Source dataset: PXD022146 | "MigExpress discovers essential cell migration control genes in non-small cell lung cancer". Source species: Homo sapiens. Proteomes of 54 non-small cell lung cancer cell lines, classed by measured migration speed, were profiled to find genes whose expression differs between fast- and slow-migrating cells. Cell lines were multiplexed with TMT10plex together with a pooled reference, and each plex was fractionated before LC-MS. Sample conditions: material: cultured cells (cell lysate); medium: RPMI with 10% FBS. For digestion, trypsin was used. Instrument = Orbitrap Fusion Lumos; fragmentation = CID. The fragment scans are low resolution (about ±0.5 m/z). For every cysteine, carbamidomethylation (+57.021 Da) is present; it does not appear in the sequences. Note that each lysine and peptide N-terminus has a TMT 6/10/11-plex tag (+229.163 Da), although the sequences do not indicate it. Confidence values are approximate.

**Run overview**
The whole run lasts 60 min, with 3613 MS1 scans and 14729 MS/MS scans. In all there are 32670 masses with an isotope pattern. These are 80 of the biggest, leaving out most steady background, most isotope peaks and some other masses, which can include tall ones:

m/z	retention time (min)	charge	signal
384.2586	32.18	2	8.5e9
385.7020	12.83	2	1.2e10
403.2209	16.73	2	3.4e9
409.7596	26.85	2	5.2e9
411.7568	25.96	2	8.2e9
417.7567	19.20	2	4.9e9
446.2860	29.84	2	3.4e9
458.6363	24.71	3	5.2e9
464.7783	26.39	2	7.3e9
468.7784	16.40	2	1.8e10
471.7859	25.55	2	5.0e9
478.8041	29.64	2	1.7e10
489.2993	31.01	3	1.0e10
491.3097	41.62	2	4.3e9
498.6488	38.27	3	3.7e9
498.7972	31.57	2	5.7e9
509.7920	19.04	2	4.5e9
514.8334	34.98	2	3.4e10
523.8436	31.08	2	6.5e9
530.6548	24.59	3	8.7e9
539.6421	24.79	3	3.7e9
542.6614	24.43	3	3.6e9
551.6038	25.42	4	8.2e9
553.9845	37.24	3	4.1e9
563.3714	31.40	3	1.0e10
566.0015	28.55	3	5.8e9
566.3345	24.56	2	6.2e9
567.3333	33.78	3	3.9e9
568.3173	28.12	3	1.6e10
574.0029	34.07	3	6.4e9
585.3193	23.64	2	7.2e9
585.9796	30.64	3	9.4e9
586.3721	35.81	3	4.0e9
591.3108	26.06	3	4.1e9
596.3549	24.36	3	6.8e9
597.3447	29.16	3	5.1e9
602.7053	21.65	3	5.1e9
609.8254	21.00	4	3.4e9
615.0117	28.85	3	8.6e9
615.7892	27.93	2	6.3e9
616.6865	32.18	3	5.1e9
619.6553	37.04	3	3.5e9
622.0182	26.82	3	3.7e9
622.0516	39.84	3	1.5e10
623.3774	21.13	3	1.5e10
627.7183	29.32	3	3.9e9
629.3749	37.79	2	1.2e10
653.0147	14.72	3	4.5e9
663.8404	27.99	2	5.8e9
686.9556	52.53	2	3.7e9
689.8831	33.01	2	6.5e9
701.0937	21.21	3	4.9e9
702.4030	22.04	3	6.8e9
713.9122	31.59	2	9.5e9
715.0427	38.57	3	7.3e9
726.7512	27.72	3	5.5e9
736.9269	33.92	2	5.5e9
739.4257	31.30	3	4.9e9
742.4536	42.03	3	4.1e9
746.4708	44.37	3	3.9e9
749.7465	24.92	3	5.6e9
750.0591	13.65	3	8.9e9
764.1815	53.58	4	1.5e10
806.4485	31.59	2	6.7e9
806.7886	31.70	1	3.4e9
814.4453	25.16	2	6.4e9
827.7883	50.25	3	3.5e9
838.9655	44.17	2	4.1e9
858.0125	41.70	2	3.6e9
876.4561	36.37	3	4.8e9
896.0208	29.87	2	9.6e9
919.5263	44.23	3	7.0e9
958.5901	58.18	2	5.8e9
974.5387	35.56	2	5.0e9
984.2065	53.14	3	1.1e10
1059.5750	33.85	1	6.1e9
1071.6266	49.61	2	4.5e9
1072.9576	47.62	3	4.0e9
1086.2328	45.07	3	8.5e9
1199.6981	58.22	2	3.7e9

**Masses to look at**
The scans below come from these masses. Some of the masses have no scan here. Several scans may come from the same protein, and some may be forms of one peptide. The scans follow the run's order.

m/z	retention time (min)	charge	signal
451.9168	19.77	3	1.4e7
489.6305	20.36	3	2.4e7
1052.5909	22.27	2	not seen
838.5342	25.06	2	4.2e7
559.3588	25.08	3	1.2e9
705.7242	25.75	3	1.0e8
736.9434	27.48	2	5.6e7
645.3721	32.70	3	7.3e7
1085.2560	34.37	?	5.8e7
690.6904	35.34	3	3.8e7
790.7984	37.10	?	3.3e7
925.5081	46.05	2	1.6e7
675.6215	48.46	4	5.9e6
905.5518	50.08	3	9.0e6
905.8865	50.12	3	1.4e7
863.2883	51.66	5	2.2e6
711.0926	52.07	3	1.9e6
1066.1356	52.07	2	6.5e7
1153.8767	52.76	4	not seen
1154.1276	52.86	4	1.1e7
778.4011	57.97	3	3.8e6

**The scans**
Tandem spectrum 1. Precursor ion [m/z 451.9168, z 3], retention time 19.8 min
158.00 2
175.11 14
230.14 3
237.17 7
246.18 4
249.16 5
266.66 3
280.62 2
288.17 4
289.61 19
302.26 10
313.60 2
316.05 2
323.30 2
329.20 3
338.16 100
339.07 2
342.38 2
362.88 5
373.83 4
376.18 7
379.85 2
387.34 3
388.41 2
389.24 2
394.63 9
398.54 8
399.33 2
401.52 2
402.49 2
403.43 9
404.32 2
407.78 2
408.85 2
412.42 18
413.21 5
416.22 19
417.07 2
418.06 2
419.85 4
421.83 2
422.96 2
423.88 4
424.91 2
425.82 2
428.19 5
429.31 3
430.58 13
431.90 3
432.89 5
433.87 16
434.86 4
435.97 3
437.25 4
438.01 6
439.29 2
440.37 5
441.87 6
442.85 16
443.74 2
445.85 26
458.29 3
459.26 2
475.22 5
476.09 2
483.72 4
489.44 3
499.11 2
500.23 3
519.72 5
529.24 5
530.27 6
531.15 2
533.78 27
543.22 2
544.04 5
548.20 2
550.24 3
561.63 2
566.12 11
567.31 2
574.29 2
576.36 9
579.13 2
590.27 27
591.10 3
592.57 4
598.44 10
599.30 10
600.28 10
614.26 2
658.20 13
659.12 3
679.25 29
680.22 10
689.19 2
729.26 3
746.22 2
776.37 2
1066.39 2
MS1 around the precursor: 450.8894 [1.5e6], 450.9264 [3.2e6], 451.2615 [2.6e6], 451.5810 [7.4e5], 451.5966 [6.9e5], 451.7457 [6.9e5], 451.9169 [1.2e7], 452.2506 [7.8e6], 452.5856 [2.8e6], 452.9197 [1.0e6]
Peak labels:
175.11: y1
288.17: y2
566.12: y4
679.25: y5
338.16: b4^2
394.63: b5^2
533.78: b7^2
590.27: b8^2
543.22: b3-NH3
658.20: b4-NH3
445.85: parent-H2O^3
567.31: y4 iso1
659.12: b4-NH3 iso1
680.22: y5 iso1
Ranking:
1. SRSDLDYIR [secure, 98%]
From: A-kinase anchor protein 9 (AKAP9, Q99996)

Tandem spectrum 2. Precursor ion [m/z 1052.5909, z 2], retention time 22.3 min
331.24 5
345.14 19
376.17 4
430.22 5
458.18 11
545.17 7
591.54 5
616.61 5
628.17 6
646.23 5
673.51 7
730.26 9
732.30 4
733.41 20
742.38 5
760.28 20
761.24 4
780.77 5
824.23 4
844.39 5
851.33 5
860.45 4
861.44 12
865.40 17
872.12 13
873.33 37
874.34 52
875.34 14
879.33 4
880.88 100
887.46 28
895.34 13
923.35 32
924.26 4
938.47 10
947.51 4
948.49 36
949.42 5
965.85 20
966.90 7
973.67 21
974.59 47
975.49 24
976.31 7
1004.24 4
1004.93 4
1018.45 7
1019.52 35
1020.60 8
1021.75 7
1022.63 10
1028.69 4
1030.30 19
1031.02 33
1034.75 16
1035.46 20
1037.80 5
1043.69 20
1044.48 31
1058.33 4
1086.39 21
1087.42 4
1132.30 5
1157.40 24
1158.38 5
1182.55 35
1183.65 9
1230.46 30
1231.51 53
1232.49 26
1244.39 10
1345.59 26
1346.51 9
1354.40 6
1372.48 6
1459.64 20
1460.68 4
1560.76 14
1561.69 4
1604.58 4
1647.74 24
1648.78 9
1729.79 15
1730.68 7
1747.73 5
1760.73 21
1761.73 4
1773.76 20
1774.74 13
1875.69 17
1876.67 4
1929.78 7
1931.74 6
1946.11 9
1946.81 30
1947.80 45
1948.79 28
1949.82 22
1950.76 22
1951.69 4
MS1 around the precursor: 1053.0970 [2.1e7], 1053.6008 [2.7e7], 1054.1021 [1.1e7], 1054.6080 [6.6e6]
Peak labels: no assignments
Ranking: unassigned

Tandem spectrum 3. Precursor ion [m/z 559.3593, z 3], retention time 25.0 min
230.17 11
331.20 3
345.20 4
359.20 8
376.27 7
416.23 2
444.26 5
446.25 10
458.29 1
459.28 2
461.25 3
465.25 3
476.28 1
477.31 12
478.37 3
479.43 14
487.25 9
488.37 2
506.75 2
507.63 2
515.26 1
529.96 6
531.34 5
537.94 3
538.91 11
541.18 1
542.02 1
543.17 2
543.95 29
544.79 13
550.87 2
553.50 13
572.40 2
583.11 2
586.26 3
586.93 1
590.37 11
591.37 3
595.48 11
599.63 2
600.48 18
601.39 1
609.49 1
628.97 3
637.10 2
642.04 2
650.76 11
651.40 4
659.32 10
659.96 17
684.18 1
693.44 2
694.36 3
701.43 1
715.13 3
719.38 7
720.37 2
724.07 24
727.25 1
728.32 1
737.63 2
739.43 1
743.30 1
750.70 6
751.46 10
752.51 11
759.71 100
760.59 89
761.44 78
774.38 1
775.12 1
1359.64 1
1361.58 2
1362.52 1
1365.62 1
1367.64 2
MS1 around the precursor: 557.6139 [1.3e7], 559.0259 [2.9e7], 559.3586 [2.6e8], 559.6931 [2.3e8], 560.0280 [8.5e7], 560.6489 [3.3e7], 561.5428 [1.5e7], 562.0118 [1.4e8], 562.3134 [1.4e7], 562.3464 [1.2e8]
Peak labels:
376.27: y1
477.31: y2
590.37: y3
719.38: y4
538.91: y5^2
595.48: y6^2
659.32: y7^2
487.25: b2
479.43: b4^2
543.95: b5^2
529.96: y5-H2O^2
331.20: a1
600.48: b6^2 or b3
650.76: b7^2 or y7-H2O^2
553.50: parent-H2O^3
478.37: y2 iso1
488.37: b2 iso1
720.37: y4 iso1
Ranking:
1. EQLKELTK [secure, 99%]
From: 26S proteasome regulatory subunit 10B (PSMC6, P62333)

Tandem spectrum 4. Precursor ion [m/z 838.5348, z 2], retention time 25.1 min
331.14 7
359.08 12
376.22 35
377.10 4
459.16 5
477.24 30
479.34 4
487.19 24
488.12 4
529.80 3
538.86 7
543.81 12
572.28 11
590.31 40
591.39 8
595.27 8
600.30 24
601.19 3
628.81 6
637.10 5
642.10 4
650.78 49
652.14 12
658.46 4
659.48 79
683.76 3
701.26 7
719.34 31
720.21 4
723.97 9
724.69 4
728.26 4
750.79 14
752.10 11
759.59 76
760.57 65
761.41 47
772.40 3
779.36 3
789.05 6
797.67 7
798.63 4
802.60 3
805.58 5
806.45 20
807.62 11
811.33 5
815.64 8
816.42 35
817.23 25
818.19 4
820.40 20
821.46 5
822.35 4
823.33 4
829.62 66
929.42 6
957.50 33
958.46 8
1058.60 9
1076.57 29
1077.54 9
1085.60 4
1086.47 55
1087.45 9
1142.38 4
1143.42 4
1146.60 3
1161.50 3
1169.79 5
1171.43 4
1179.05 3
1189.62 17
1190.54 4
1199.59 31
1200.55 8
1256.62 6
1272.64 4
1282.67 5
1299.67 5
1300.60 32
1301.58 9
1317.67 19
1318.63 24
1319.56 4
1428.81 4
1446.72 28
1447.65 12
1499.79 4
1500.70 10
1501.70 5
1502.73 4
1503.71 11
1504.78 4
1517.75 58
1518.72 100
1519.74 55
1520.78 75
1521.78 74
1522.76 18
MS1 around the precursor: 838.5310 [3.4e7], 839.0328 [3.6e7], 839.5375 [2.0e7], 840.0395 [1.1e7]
The same neutral mass as scan 3, in a different charge state and at about the same time. Recurring here: scan 3's b5^2, y1, y2, y3, y4, y5^2, y6^2 and y7^2.
Peak labels:
376.22: y1
477.24: y2
590.31: y3
719.34: y4
1076.57: y5
538.86: y5^2
1189.62: y6
595.27: y6^2
1317.67: y7
659.48: y7^2
359.08: b1
487.19: b2
600.30: b3
957.50: b4
1086.47: b5
543.81: b5^2
1199.59: b6
1300.60: b7
701.26: y4-H2O
1299.67: y7-H2O
1282.67: b7-H2O
331.14: a1
572.28: a3
1058.60: y5-H2O or a5
829.62: parent-H2O^2
377.10: y1 iso1
488.12: b2 iso1
591.39: y3 iso1
601.19: b3 iso1
720.21: y4 iso1
958.46: b4 iso1
1077.54: y5 iso1
1087.45: b5 iso1
1190.54: y6 iso1
1200.55: b6 iso1
1301.58: b7 iso1
Ranking:
1. EQLKELTK [secure, 99%]
From: 26S proteasome regulatory subunit 10B (PSMC6, P62333)

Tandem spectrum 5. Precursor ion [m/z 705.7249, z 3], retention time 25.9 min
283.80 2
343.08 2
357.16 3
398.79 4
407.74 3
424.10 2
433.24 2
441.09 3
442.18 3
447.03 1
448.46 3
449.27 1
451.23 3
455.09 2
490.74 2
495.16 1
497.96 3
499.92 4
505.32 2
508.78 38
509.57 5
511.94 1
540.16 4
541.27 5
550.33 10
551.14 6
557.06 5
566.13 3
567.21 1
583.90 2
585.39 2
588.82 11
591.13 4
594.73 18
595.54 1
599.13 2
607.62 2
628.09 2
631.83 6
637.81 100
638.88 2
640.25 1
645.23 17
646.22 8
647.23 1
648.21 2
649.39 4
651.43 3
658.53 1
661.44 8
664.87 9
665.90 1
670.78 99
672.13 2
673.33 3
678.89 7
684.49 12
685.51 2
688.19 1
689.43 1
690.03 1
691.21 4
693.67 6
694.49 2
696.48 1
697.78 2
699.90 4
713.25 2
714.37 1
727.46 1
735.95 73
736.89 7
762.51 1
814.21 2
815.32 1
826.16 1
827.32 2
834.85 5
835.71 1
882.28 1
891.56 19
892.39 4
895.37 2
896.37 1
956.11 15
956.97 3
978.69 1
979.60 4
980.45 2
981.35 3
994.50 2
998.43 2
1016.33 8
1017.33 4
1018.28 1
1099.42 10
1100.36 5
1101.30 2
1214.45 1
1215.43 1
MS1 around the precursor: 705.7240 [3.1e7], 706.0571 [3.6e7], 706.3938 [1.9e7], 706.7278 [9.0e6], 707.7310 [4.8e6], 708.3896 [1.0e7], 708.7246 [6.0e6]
Peak labels:
645.23: y6
1099.42: y8
550.33: y8^2
651.43: y10^2
566.13: b4
357.16: b5^2
407.74: b6^2
451.23: b7^2
1016.33: b8
508.78: b8^2
735.95: b10^2
834.85: b12^2
891.56: b13^2
594.73: b13^3
956.11: b14^2
637.81: b14^3
670.78: b15^3
588.82: b13-H2O^3
567.21: b4 iso1
646.22: y6 iso1
1017.33: b8 iso1
1100.36: y8 iso1
Ranking:
1. GHAAFTSDPKPTIEVS [secure, 99%]
From: Glutathione reductase, mitochondrial (GSR, P00390)

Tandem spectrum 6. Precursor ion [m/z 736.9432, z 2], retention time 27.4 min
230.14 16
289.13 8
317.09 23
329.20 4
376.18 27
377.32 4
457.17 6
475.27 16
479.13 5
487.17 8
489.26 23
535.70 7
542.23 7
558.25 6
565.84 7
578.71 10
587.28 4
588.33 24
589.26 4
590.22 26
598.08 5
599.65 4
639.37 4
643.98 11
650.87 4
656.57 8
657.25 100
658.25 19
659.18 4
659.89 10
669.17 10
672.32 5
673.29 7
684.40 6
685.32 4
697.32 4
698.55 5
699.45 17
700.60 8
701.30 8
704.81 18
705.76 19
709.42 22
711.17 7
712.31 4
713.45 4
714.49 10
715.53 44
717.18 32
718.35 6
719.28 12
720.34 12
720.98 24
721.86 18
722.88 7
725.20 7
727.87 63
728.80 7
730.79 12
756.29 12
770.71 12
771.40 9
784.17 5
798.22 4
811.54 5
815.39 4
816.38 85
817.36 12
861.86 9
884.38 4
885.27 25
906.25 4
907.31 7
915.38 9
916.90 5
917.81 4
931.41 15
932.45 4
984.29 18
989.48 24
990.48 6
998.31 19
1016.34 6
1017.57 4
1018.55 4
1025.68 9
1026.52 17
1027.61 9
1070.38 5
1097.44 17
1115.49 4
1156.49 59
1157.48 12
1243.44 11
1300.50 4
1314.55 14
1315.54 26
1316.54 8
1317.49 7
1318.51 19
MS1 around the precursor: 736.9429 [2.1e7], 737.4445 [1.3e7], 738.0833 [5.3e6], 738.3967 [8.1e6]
Peak labels:
376.18: y1
489.26: y2
588.33: y3
717.18: y4
816.38: y5
931.41: y6
1156.49: y8
578.71: y8^2
317.09: b1
542.23: b3
657.25: b4
756.29: b5
885.27: b6
984.29: b7
1097.44: b8
289.13: a1
727.87: parent-H2O^2
377.32: y1 iso1
589.26: y3 iso1
658.25: b4 iso1
718.35: y4 iso1
817.36: y5 iso1
932.45: y6 iso1
1157.48: y8 iso1
Ranking:
1. SPQDVEVLK [secure, 99%]
From: A-kinase anchor protein 9 (AKAP9, Q99996)

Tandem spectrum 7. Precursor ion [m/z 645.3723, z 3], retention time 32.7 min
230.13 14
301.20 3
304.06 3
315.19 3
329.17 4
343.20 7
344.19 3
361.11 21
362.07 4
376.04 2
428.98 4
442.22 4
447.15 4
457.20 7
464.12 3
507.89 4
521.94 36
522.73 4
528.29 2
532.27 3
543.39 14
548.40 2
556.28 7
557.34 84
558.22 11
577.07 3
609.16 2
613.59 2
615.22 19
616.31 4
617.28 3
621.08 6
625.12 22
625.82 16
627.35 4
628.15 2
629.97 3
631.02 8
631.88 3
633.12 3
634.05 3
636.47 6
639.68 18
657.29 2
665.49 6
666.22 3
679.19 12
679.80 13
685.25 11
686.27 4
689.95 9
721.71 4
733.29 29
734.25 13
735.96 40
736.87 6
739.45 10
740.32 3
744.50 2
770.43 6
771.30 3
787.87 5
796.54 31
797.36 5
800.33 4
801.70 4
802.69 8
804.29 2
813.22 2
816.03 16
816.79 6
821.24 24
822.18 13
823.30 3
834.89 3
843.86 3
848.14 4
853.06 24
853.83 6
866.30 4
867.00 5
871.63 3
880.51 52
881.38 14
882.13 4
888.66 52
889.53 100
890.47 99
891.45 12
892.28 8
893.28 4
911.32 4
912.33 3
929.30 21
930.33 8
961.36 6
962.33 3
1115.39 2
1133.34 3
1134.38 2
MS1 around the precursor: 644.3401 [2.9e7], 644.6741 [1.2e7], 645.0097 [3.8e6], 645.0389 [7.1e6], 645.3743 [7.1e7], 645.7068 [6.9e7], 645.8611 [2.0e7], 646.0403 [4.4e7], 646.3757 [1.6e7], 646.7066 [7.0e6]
Peak labels:
304.06: y2
464.12: y3
821.24: y6
625.82: y8^2
689.95: y9^2
739.45: y10^2
796.54: y11^2
343.20: b1
457.20: b2
556.28: b3
685.25: b4
521.94: b5^2
557.34: b6^2
679.80: b8^2
735.96: b9^2
816.03: b10^2
880.51: b11^2
639.68: parent-H2O^3
686.27: b4 iso1
822.18: y6 iso1
Ranking:
1. LNVEKAPFLCER [secure, 99%]
From: Thioredoxin domain-containing protein 9 (TXNDC9, O14530)

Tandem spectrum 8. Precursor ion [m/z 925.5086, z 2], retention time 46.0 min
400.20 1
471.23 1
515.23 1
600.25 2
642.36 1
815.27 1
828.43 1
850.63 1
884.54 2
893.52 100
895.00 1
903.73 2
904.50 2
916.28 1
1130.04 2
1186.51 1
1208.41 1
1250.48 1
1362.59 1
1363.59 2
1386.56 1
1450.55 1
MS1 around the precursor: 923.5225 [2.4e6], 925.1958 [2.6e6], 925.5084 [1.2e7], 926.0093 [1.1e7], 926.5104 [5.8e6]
Peak labels:
642.36: y6
400.20: b2
471.23: b3
600.25: b4
Ranking:
1. AVAEM(ox)QFGELLAAVR [probable, 90%]
From: Tripartite motif-containing protein 16 (TRIM16, O95361)

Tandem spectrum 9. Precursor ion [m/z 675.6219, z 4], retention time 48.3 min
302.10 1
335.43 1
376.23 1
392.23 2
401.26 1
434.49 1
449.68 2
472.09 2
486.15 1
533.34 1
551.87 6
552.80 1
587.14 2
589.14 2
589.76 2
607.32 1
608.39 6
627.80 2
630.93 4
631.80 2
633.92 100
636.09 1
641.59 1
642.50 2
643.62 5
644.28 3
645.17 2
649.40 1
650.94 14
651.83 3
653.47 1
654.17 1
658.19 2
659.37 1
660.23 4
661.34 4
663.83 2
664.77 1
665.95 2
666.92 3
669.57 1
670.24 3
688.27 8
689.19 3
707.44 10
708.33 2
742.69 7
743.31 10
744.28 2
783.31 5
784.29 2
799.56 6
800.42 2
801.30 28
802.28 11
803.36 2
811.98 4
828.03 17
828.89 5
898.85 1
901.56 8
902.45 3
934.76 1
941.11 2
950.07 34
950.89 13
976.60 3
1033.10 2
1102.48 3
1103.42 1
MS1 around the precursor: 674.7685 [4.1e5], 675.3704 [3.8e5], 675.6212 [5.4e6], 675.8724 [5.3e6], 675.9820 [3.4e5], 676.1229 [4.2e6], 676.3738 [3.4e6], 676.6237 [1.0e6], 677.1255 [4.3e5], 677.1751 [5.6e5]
Peak labels:
650.94: y10^2
707.44: y11^2
743.31: y12^2
799.56: y13^2
828.03: y14^2
901.56: y15^2
950.07: y16^2
633.92: y16^3
688.27: b4
1102.48: b8
976.60: b16^2
801.30: b5 or y6-H2O
689.19: b4 iso1
1103.42: b8 iso1
Ranking:
1. DLETLPFGIALPIRDAIYHCR [secure, 99%]
From: Anaphase-promoting complex subunit 1 (ANAPC1, Q9H1A4)

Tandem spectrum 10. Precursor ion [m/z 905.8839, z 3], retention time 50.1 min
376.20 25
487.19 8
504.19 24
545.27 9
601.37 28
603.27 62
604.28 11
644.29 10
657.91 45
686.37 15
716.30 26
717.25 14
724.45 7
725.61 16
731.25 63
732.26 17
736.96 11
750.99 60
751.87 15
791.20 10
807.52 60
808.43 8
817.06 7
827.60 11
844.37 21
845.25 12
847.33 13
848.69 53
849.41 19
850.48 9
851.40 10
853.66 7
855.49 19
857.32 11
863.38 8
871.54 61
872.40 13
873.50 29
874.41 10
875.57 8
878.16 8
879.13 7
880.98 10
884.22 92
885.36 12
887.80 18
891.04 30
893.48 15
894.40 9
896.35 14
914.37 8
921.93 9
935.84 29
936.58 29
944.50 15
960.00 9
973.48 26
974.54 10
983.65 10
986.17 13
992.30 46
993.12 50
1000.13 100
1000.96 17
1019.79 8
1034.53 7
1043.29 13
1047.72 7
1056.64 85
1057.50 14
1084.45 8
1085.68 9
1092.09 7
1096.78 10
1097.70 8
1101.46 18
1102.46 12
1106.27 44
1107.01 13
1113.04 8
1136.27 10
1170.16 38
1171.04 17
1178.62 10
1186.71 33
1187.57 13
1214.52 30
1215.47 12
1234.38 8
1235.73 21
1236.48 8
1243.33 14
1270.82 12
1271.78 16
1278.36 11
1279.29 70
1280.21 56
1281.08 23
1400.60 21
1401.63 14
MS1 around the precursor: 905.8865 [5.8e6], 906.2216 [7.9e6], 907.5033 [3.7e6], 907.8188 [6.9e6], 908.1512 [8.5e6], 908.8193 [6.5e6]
Peak labels:
376.20: y1
504.19: y2
603.27: y3
716.30: y4
844.37: y5
973.48: y6
1101.46: y7
1214.52: y8
1400.60: y10
992.30: y13^2
1085.68: y15^2
1136.27: y16^2
1186.71: y17^2
545.27: b3
731.25: b5
601.37: b7^2
657.91: b8^2
686.37: b9^2
750.99: b10^2
807.52: b11^2
871.54: b12^2
935.84: b13^2
1000.13: b14^2
1056.64: b15^2
1106.27: b16^2
1170.16: b17^2
1084.45: y7-NH3
1047.72: b15-H2O^2
604.28: y3 iso1
717.25: y4 iso1
732.26: b5 iso1
845.25: y5 iso1
974.54: y6 iso1
1102.46: y7 iso1
1215.47: y8 iso1
1401.63: y10 iso1
Ranking:
1. LTTADKLLGELQEQIVQK as its M+1 isotope [secure, 99%]
From: A-kinase anchor protein 9 (AKAP9, Q99996)

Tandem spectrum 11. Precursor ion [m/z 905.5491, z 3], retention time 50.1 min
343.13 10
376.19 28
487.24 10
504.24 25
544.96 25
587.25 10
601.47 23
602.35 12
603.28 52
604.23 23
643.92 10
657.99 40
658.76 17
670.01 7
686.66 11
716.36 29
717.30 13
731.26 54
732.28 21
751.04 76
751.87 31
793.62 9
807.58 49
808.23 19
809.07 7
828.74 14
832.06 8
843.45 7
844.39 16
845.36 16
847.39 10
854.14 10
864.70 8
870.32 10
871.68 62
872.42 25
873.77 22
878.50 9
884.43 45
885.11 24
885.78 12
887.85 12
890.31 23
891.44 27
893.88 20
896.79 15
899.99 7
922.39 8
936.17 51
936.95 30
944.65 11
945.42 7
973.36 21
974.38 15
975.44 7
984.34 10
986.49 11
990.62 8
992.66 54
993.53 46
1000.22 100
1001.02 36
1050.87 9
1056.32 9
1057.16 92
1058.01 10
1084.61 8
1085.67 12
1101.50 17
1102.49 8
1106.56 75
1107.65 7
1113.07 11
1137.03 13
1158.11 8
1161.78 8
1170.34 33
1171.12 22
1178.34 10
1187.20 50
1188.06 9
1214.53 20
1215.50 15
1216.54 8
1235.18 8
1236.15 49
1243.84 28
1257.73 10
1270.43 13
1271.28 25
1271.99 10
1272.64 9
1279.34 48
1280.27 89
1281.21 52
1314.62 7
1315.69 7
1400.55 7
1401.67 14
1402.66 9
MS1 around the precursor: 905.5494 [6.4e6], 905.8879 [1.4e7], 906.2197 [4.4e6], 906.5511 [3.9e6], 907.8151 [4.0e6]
Peak labels:
376.19: y1
504.24: y2
603.28: y3
716.36: y4
844.39: y5
973.36: y6
1101.50: y7
1214.53: y8
1400.55: y10
992.66: y13^2
1085.67: y15^2
343.13: b1
731.26: b5
601.47: b7^2
1314.62: b8
657.99: b8^2
686.66: b9^2
751.04: b10^2
807.58: b11^2
871.68: b12^2
936.17: b13^2
1000.22: b14^2
1106.56: b16^2
1170.34: b17^2
487.24: y2-NH3 or y6^2
604.23: y3 iso1
717.30: y4 iso1
732.28: b5 iso1
974.38: y6 iso1
1102.49: y7 iso1
1215.50: y8 iso1
1315.69: b8 iso1
Ranking:
1. LTTADKLLGELQEQIVQK [secure, 99%]
From: A-kinase anchor protein 9 (AKAP9, Q99996)

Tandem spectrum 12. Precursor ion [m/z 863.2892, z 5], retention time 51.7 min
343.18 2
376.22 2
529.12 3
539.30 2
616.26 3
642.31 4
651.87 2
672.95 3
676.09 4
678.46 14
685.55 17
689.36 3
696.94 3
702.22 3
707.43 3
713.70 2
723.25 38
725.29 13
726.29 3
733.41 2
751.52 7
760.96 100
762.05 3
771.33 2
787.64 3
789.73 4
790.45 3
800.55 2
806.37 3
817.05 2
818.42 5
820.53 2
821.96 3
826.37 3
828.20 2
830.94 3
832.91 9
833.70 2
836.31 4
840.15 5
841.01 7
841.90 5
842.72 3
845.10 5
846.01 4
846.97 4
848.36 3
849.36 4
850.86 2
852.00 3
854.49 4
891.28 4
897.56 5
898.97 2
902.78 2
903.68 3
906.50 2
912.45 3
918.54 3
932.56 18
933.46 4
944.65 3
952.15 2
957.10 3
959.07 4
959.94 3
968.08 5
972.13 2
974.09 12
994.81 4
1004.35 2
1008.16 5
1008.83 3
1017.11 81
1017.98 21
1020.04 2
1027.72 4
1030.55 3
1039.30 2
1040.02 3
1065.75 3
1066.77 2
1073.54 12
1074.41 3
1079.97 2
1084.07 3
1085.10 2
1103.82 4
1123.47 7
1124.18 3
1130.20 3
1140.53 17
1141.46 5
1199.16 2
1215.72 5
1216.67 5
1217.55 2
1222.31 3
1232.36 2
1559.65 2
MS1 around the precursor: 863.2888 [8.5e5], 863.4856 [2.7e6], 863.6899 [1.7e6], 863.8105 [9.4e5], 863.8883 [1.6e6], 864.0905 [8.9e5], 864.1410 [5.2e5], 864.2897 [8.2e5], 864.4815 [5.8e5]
Peak labels:
539.30: y2
849.36: y4
1017.11: y14^2
678.46: y14^3
1073.54: y15^2
1130.20: y16^2
343.18: b1
616.26: b3
891.28: b5
1559.65: b11
723.25: b14^3
1140.53: b15^2
760.96: b15^3
685.55: y3-NH3 or b13^3
Ranking:
1. LICCDILDVLDKHLIPAANTGESKVFYYK [secure, 99%]
From: 14-3-3 protein epsilon (YWHAE, P62258)

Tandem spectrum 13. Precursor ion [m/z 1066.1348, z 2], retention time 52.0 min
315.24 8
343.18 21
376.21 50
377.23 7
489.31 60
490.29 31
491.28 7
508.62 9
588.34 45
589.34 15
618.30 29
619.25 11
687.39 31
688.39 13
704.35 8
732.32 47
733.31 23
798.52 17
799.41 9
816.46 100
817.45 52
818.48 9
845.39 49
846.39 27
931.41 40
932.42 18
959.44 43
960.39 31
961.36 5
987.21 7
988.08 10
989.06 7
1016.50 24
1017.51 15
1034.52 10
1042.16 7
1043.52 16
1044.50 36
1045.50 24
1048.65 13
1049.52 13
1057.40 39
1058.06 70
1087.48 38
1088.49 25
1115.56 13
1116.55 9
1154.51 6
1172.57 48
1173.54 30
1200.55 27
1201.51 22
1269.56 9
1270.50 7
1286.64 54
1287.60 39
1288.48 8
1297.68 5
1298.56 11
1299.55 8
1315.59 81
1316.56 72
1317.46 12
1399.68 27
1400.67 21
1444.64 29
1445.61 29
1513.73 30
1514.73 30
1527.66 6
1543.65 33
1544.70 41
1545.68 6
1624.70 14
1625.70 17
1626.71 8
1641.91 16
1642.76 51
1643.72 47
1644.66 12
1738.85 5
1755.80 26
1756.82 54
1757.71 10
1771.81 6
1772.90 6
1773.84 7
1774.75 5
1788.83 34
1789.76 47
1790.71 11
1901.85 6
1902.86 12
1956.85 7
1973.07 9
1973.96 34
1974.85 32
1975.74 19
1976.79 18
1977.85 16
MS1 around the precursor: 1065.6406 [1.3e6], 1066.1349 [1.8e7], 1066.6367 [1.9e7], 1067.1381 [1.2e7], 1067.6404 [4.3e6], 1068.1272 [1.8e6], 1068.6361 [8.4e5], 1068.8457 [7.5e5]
Peak labels:
376.21: y1
489.31: y2
588.34: y3
687.39: y4
816.46: y5
931.41: y6
1044.50: y7
1115.56: y8
1172.57: y9
1286.64: y10
1399.68: y11
1513.73: y12
1641.91: y13
1788.83: y14
343.18: b1
618.30: b3
732.32: b4
845.39: b5
959.44: b6
1016.50: b7
1087.48: b8
1200.55: b9
1315.59: b10
1444.64: b11
1543.65: b12
1642.76: b13
1755.80: b14
1154.51: y9-H2O
1269.56: y10-NH3
1771.81: y14-NH3
1297.68: b10-H2O
1298.56: b10-NH3
1624.70: b13-H2O
1625.70: b13-NH3
1738.85: b14-NH3
315.24: a1
704.35: a4
1057.40: parent-H2O^2
377.23: y1 iso1
589.34: y3 iso1
619.25: b3 iso1
688.39: y4 iso1
733.31: b4 iso1
817.45: y5 iso1
846.39: b5 iso1
932.42: y6 iso1
960.39: b6 iso1
1017.51: b7 iso1
1045.50: y7 iso1
1088.49: b8 iso1
1116.55: y8 iso1
1173.54: y9 iso1
1201.51: b9 iso1
1270.50: y10-NH3 iso1
1287.60: y10 iso1
1299.55: b10-NH3 iso1
1316.56: b10 iso1
1400.67: y11 iso1
1445.61: b11 iso1
1514.73: y12 iso1
1626.71: b13-NH3 iso1
1643.72: b13 iso1
1772.90: y14-NH3 iso1
Ranking:
1. IFQNLNGALDEVVLK [secure, 99%]
From: Multifunctional procollagen lysine hydroxylase and glycosyltransferase LH3 (PLOD3, O60568)

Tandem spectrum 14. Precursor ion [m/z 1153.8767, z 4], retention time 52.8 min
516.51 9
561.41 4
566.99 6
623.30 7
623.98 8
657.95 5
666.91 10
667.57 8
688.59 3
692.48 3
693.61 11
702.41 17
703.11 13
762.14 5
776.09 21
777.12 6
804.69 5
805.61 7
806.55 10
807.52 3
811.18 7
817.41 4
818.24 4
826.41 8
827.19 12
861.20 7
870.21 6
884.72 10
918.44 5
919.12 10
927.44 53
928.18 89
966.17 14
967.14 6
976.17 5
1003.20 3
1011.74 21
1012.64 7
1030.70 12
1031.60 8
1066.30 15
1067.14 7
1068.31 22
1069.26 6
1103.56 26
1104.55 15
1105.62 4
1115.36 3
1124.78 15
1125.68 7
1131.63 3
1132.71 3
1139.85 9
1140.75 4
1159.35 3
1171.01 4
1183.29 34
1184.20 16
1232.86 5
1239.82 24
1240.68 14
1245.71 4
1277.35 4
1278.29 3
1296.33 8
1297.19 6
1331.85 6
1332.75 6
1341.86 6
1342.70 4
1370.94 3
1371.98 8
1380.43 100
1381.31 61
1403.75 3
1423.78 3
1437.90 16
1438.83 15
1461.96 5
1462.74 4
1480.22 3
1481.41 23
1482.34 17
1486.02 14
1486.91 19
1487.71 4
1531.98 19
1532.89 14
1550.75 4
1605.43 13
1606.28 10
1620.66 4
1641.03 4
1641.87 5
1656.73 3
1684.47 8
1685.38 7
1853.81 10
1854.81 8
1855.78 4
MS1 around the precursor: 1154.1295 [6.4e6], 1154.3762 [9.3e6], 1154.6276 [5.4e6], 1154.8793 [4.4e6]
Peak labels:
561.41: y3
692.48: y4
806.55: y5
1103.56: y8
966.17: y12^2
1030.70: y13^2
1066.30: y14^2
1139.85: y15^2
1183.29: y16^2
1239.82: y17^2
1296.33: y18^2
1331.85: y19^2
1380.43: y20^2
1437.90: y21^2
1481.41: y22^2
1531.98: y23^2
1605.43: y24^2
1641.03: y25^2
1684.47: y26^2
805.61: b3
516.51: b5^2
1132.71: b6
566.99: b6^2
1245.71: b7
1332.75: b8
666.91: b8^2
1403.75: b9
702.41: b9^2
1550.75: b10
776.09: b10^2
826.41: b11^2
1853.81: b13
927.44: b13^2
976.17: b14^2
1011.74: b15^2
1068.31: b16^2
1124.78: b17^2
1277.35: b20^2
1341.86: b21^2
884.72: y11^2 or b4-H2O
807.52: y5 iso1
1104.55: y8 iso1
Ranking:
1. AFKPETISAFTSDPALLSFAEYFCKPTVNMGQK [secure, 99%]
From: Anaphase-promoting complex subunit 1 (ANAPC1, Q9H1A4)

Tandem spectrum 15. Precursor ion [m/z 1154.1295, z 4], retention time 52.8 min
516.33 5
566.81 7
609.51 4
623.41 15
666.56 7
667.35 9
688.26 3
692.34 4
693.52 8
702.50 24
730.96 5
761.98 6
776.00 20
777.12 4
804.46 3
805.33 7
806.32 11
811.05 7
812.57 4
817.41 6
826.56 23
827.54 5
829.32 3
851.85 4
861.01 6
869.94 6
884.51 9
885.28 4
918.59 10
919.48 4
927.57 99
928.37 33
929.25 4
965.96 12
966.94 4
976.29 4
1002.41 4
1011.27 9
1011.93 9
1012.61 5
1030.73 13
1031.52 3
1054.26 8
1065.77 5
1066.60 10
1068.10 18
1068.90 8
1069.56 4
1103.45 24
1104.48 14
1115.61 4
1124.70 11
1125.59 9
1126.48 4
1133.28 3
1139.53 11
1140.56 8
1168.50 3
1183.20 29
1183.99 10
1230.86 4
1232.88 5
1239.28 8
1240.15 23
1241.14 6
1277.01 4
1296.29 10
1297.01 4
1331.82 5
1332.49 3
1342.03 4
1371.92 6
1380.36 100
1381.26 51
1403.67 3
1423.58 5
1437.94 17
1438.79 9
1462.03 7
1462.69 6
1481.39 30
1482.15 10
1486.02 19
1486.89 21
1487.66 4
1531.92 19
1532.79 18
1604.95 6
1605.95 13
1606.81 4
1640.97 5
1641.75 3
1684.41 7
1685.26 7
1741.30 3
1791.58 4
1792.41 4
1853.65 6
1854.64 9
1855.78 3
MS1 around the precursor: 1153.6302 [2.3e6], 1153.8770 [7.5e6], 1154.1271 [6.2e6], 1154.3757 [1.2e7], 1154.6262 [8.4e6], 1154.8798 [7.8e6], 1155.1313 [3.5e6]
Peak labels:
692.34: y4
806.32: y5
1103.45: y8
965.96: y12^2
1030.73: y13^2
1139.53: y15^2
1183.20: y16^2
1296.29: y18^2
1331.82: y19^2
1380.36: y20^2
1437.94: y21^2
1481.39: y22^2
1531.92: y23^2
1640.97: y25^2
1684.41: y26^2
1791.58: y28^2
516.33: b5^2
623.41: b7^2
667.35: b8^2
702.50: b9^2
776.00: b10^2
826.56: b11^2
927.57: b13^2
1011.93: b15^2
1068.10: b16^2
1124.70: b17^2
1854.64: b27^2
884.51: b4-H2O or y11^2
1104.48: y8 iso1
Ranking:
1. AFKPETISAFTSDPALLSFAEYFCKPTVNMGQK as its M+1 isotope [secure, 99%]
From: Anaphase-promoting complex subunit 1 (ANAPC1, Q9H1A4)

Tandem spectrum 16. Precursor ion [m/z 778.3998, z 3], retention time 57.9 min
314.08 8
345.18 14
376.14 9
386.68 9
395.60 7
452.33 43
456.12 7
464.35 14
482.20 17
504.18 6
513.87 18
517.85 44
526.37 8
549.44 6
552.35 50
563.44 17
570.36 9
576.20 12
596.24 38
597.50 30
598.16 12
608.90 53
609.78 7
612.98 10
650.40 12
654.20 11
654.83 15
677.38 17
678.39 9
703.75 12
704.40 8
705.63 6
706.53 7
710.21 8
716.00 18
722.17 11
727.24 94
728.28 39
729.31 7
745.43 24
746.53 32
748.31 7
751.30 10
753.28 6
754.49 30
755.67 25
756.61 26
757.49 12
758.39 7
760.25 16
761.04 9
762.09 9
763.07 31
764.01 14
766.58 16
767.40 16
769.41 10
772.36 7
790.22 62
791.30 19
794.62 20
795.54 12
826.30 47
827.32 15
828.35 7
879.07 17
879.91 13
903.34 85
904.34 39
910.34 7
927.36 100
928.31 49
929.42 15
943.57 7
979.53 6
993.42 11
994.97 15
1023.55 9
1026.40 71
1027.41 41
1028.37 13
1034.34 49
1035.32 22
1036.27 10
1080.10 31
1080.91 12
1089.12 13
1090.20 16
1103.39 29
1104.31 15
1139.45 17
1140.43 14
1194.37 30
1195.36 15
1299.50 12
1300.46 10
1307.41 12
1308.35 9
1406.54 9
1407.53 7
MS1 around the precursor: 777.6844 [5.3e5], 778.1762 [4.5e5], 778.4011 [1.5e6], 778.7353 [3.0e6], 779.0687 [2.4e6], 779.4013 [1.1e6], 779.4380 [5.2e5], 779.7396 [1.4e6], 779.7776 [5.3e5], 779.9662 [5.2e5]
Peak labels:
345.18: y3
482.20: y4
596.24: y5
727.24: y6
826.30: y7
927.36: y8
464.35: y8^2
1026.40: y9
513.87: y9^2
1139.45: y10
570.36: y10^2
1299.50: y11
650.40: y11^2
716.00: y12^2
576.20: b3
790.22: b5
395.60: b5^2
903.34: b6
1034.34: b7
1194.37: b8
1307.41: b9
654.20: b9^2
1406.54: b10
703.75: b10^2
754.49: b11^2
994.97: b15^2
1023.55: b16^2
1080.10: b17^2
710.21: y6-NH3
910.34: y8-NH3
745.43: b11-H2O^2
728.28: y6 iso1
791.30: b5 iso1
827.32: y7 iso1
904.34: b6 iso1
928.31: y8 iso1
1027.41: y9 iso1
1035.32: b7 iso1
1140.43: y10 iso1
1195.36: b8 iso1
1300.46: y11 iso1
1308.35: b9 iso1
1407.53: b10 iso1
Ranking:
1. ACDTLLMCIVTVMNHGLR [secure, 99%]
From: Inositol 1,4,5-trisphosphate-gated calcium channel ITPR3 (ITPR3, Q14573)

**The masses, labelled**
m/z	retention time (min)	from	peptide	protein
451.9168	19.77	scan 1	SRSDLDYIR	AKAP9
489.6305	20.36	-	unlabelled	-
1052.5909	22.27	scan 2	unlabelled	-
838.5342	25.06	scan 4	EQLKELTK	PSMC6
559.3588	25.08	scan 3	EQLKELTK	PSMC6
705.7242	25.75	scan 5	GHAAFTSDPKPTIEVS	GSR
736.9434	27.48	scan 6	SPQDVEVLK	AKAP9
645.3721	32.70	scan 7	LNVEKAPFLCER	TXNDC9
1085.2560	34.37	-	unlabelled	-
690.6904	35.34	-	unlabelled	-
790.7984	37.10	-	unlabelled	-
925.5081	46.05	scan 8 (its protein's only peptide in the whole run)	AVAEM(ox)QFGELLAAVR	TRIM16 (rests on one peptide)
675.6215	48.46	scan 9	DLETLPFGIALPIRDAIYHCR	ANAPC1
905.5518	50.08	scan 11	LTTADKLLGELQEQIVQK	AKAP9
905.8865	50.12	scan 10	LTTADKLLGELQEQIVQK as its M+1 isotope	AKAP9
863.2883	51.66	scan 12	LICCDILDVLDKHLIPAANTGESKVFYYK	YWHAE
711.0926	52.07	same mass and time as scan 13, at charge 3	IFQNLNGALDEVVLK	PLOD3
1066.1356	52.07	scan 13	IFQNLNGALDEVVLK	PLOD3
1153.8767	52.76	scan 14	AFKPETISAFTSDPALLSFAEYFCKPTVNMGQK	ANAPC1
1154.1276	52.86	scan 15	AFKPETISAFTSDPALLSFAEYFCKPTVNMGQK as its M+1 isotope	ANAPC1
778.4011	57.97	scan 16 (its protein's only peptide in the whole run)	ACDTLLMCIVTVMNHGLR	ITPR3 (rests on one peptide)

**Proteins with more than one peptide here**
- Scans 1, 6, 10 and 11: 3 peptides of A-kinase anchor protein 9 (AKAP9, Q99996). These scans cover residues 352-369, 2665-2673 and 3833-3841 of its 3907 residues.
- Scans 9, 14 and 15: 2 peptides of Anaphase-promoting complex subunit 1 (ANAPC1, Q9H1A4). These scans cover residues 943-963 and 1732-1764 of its 1944 residues.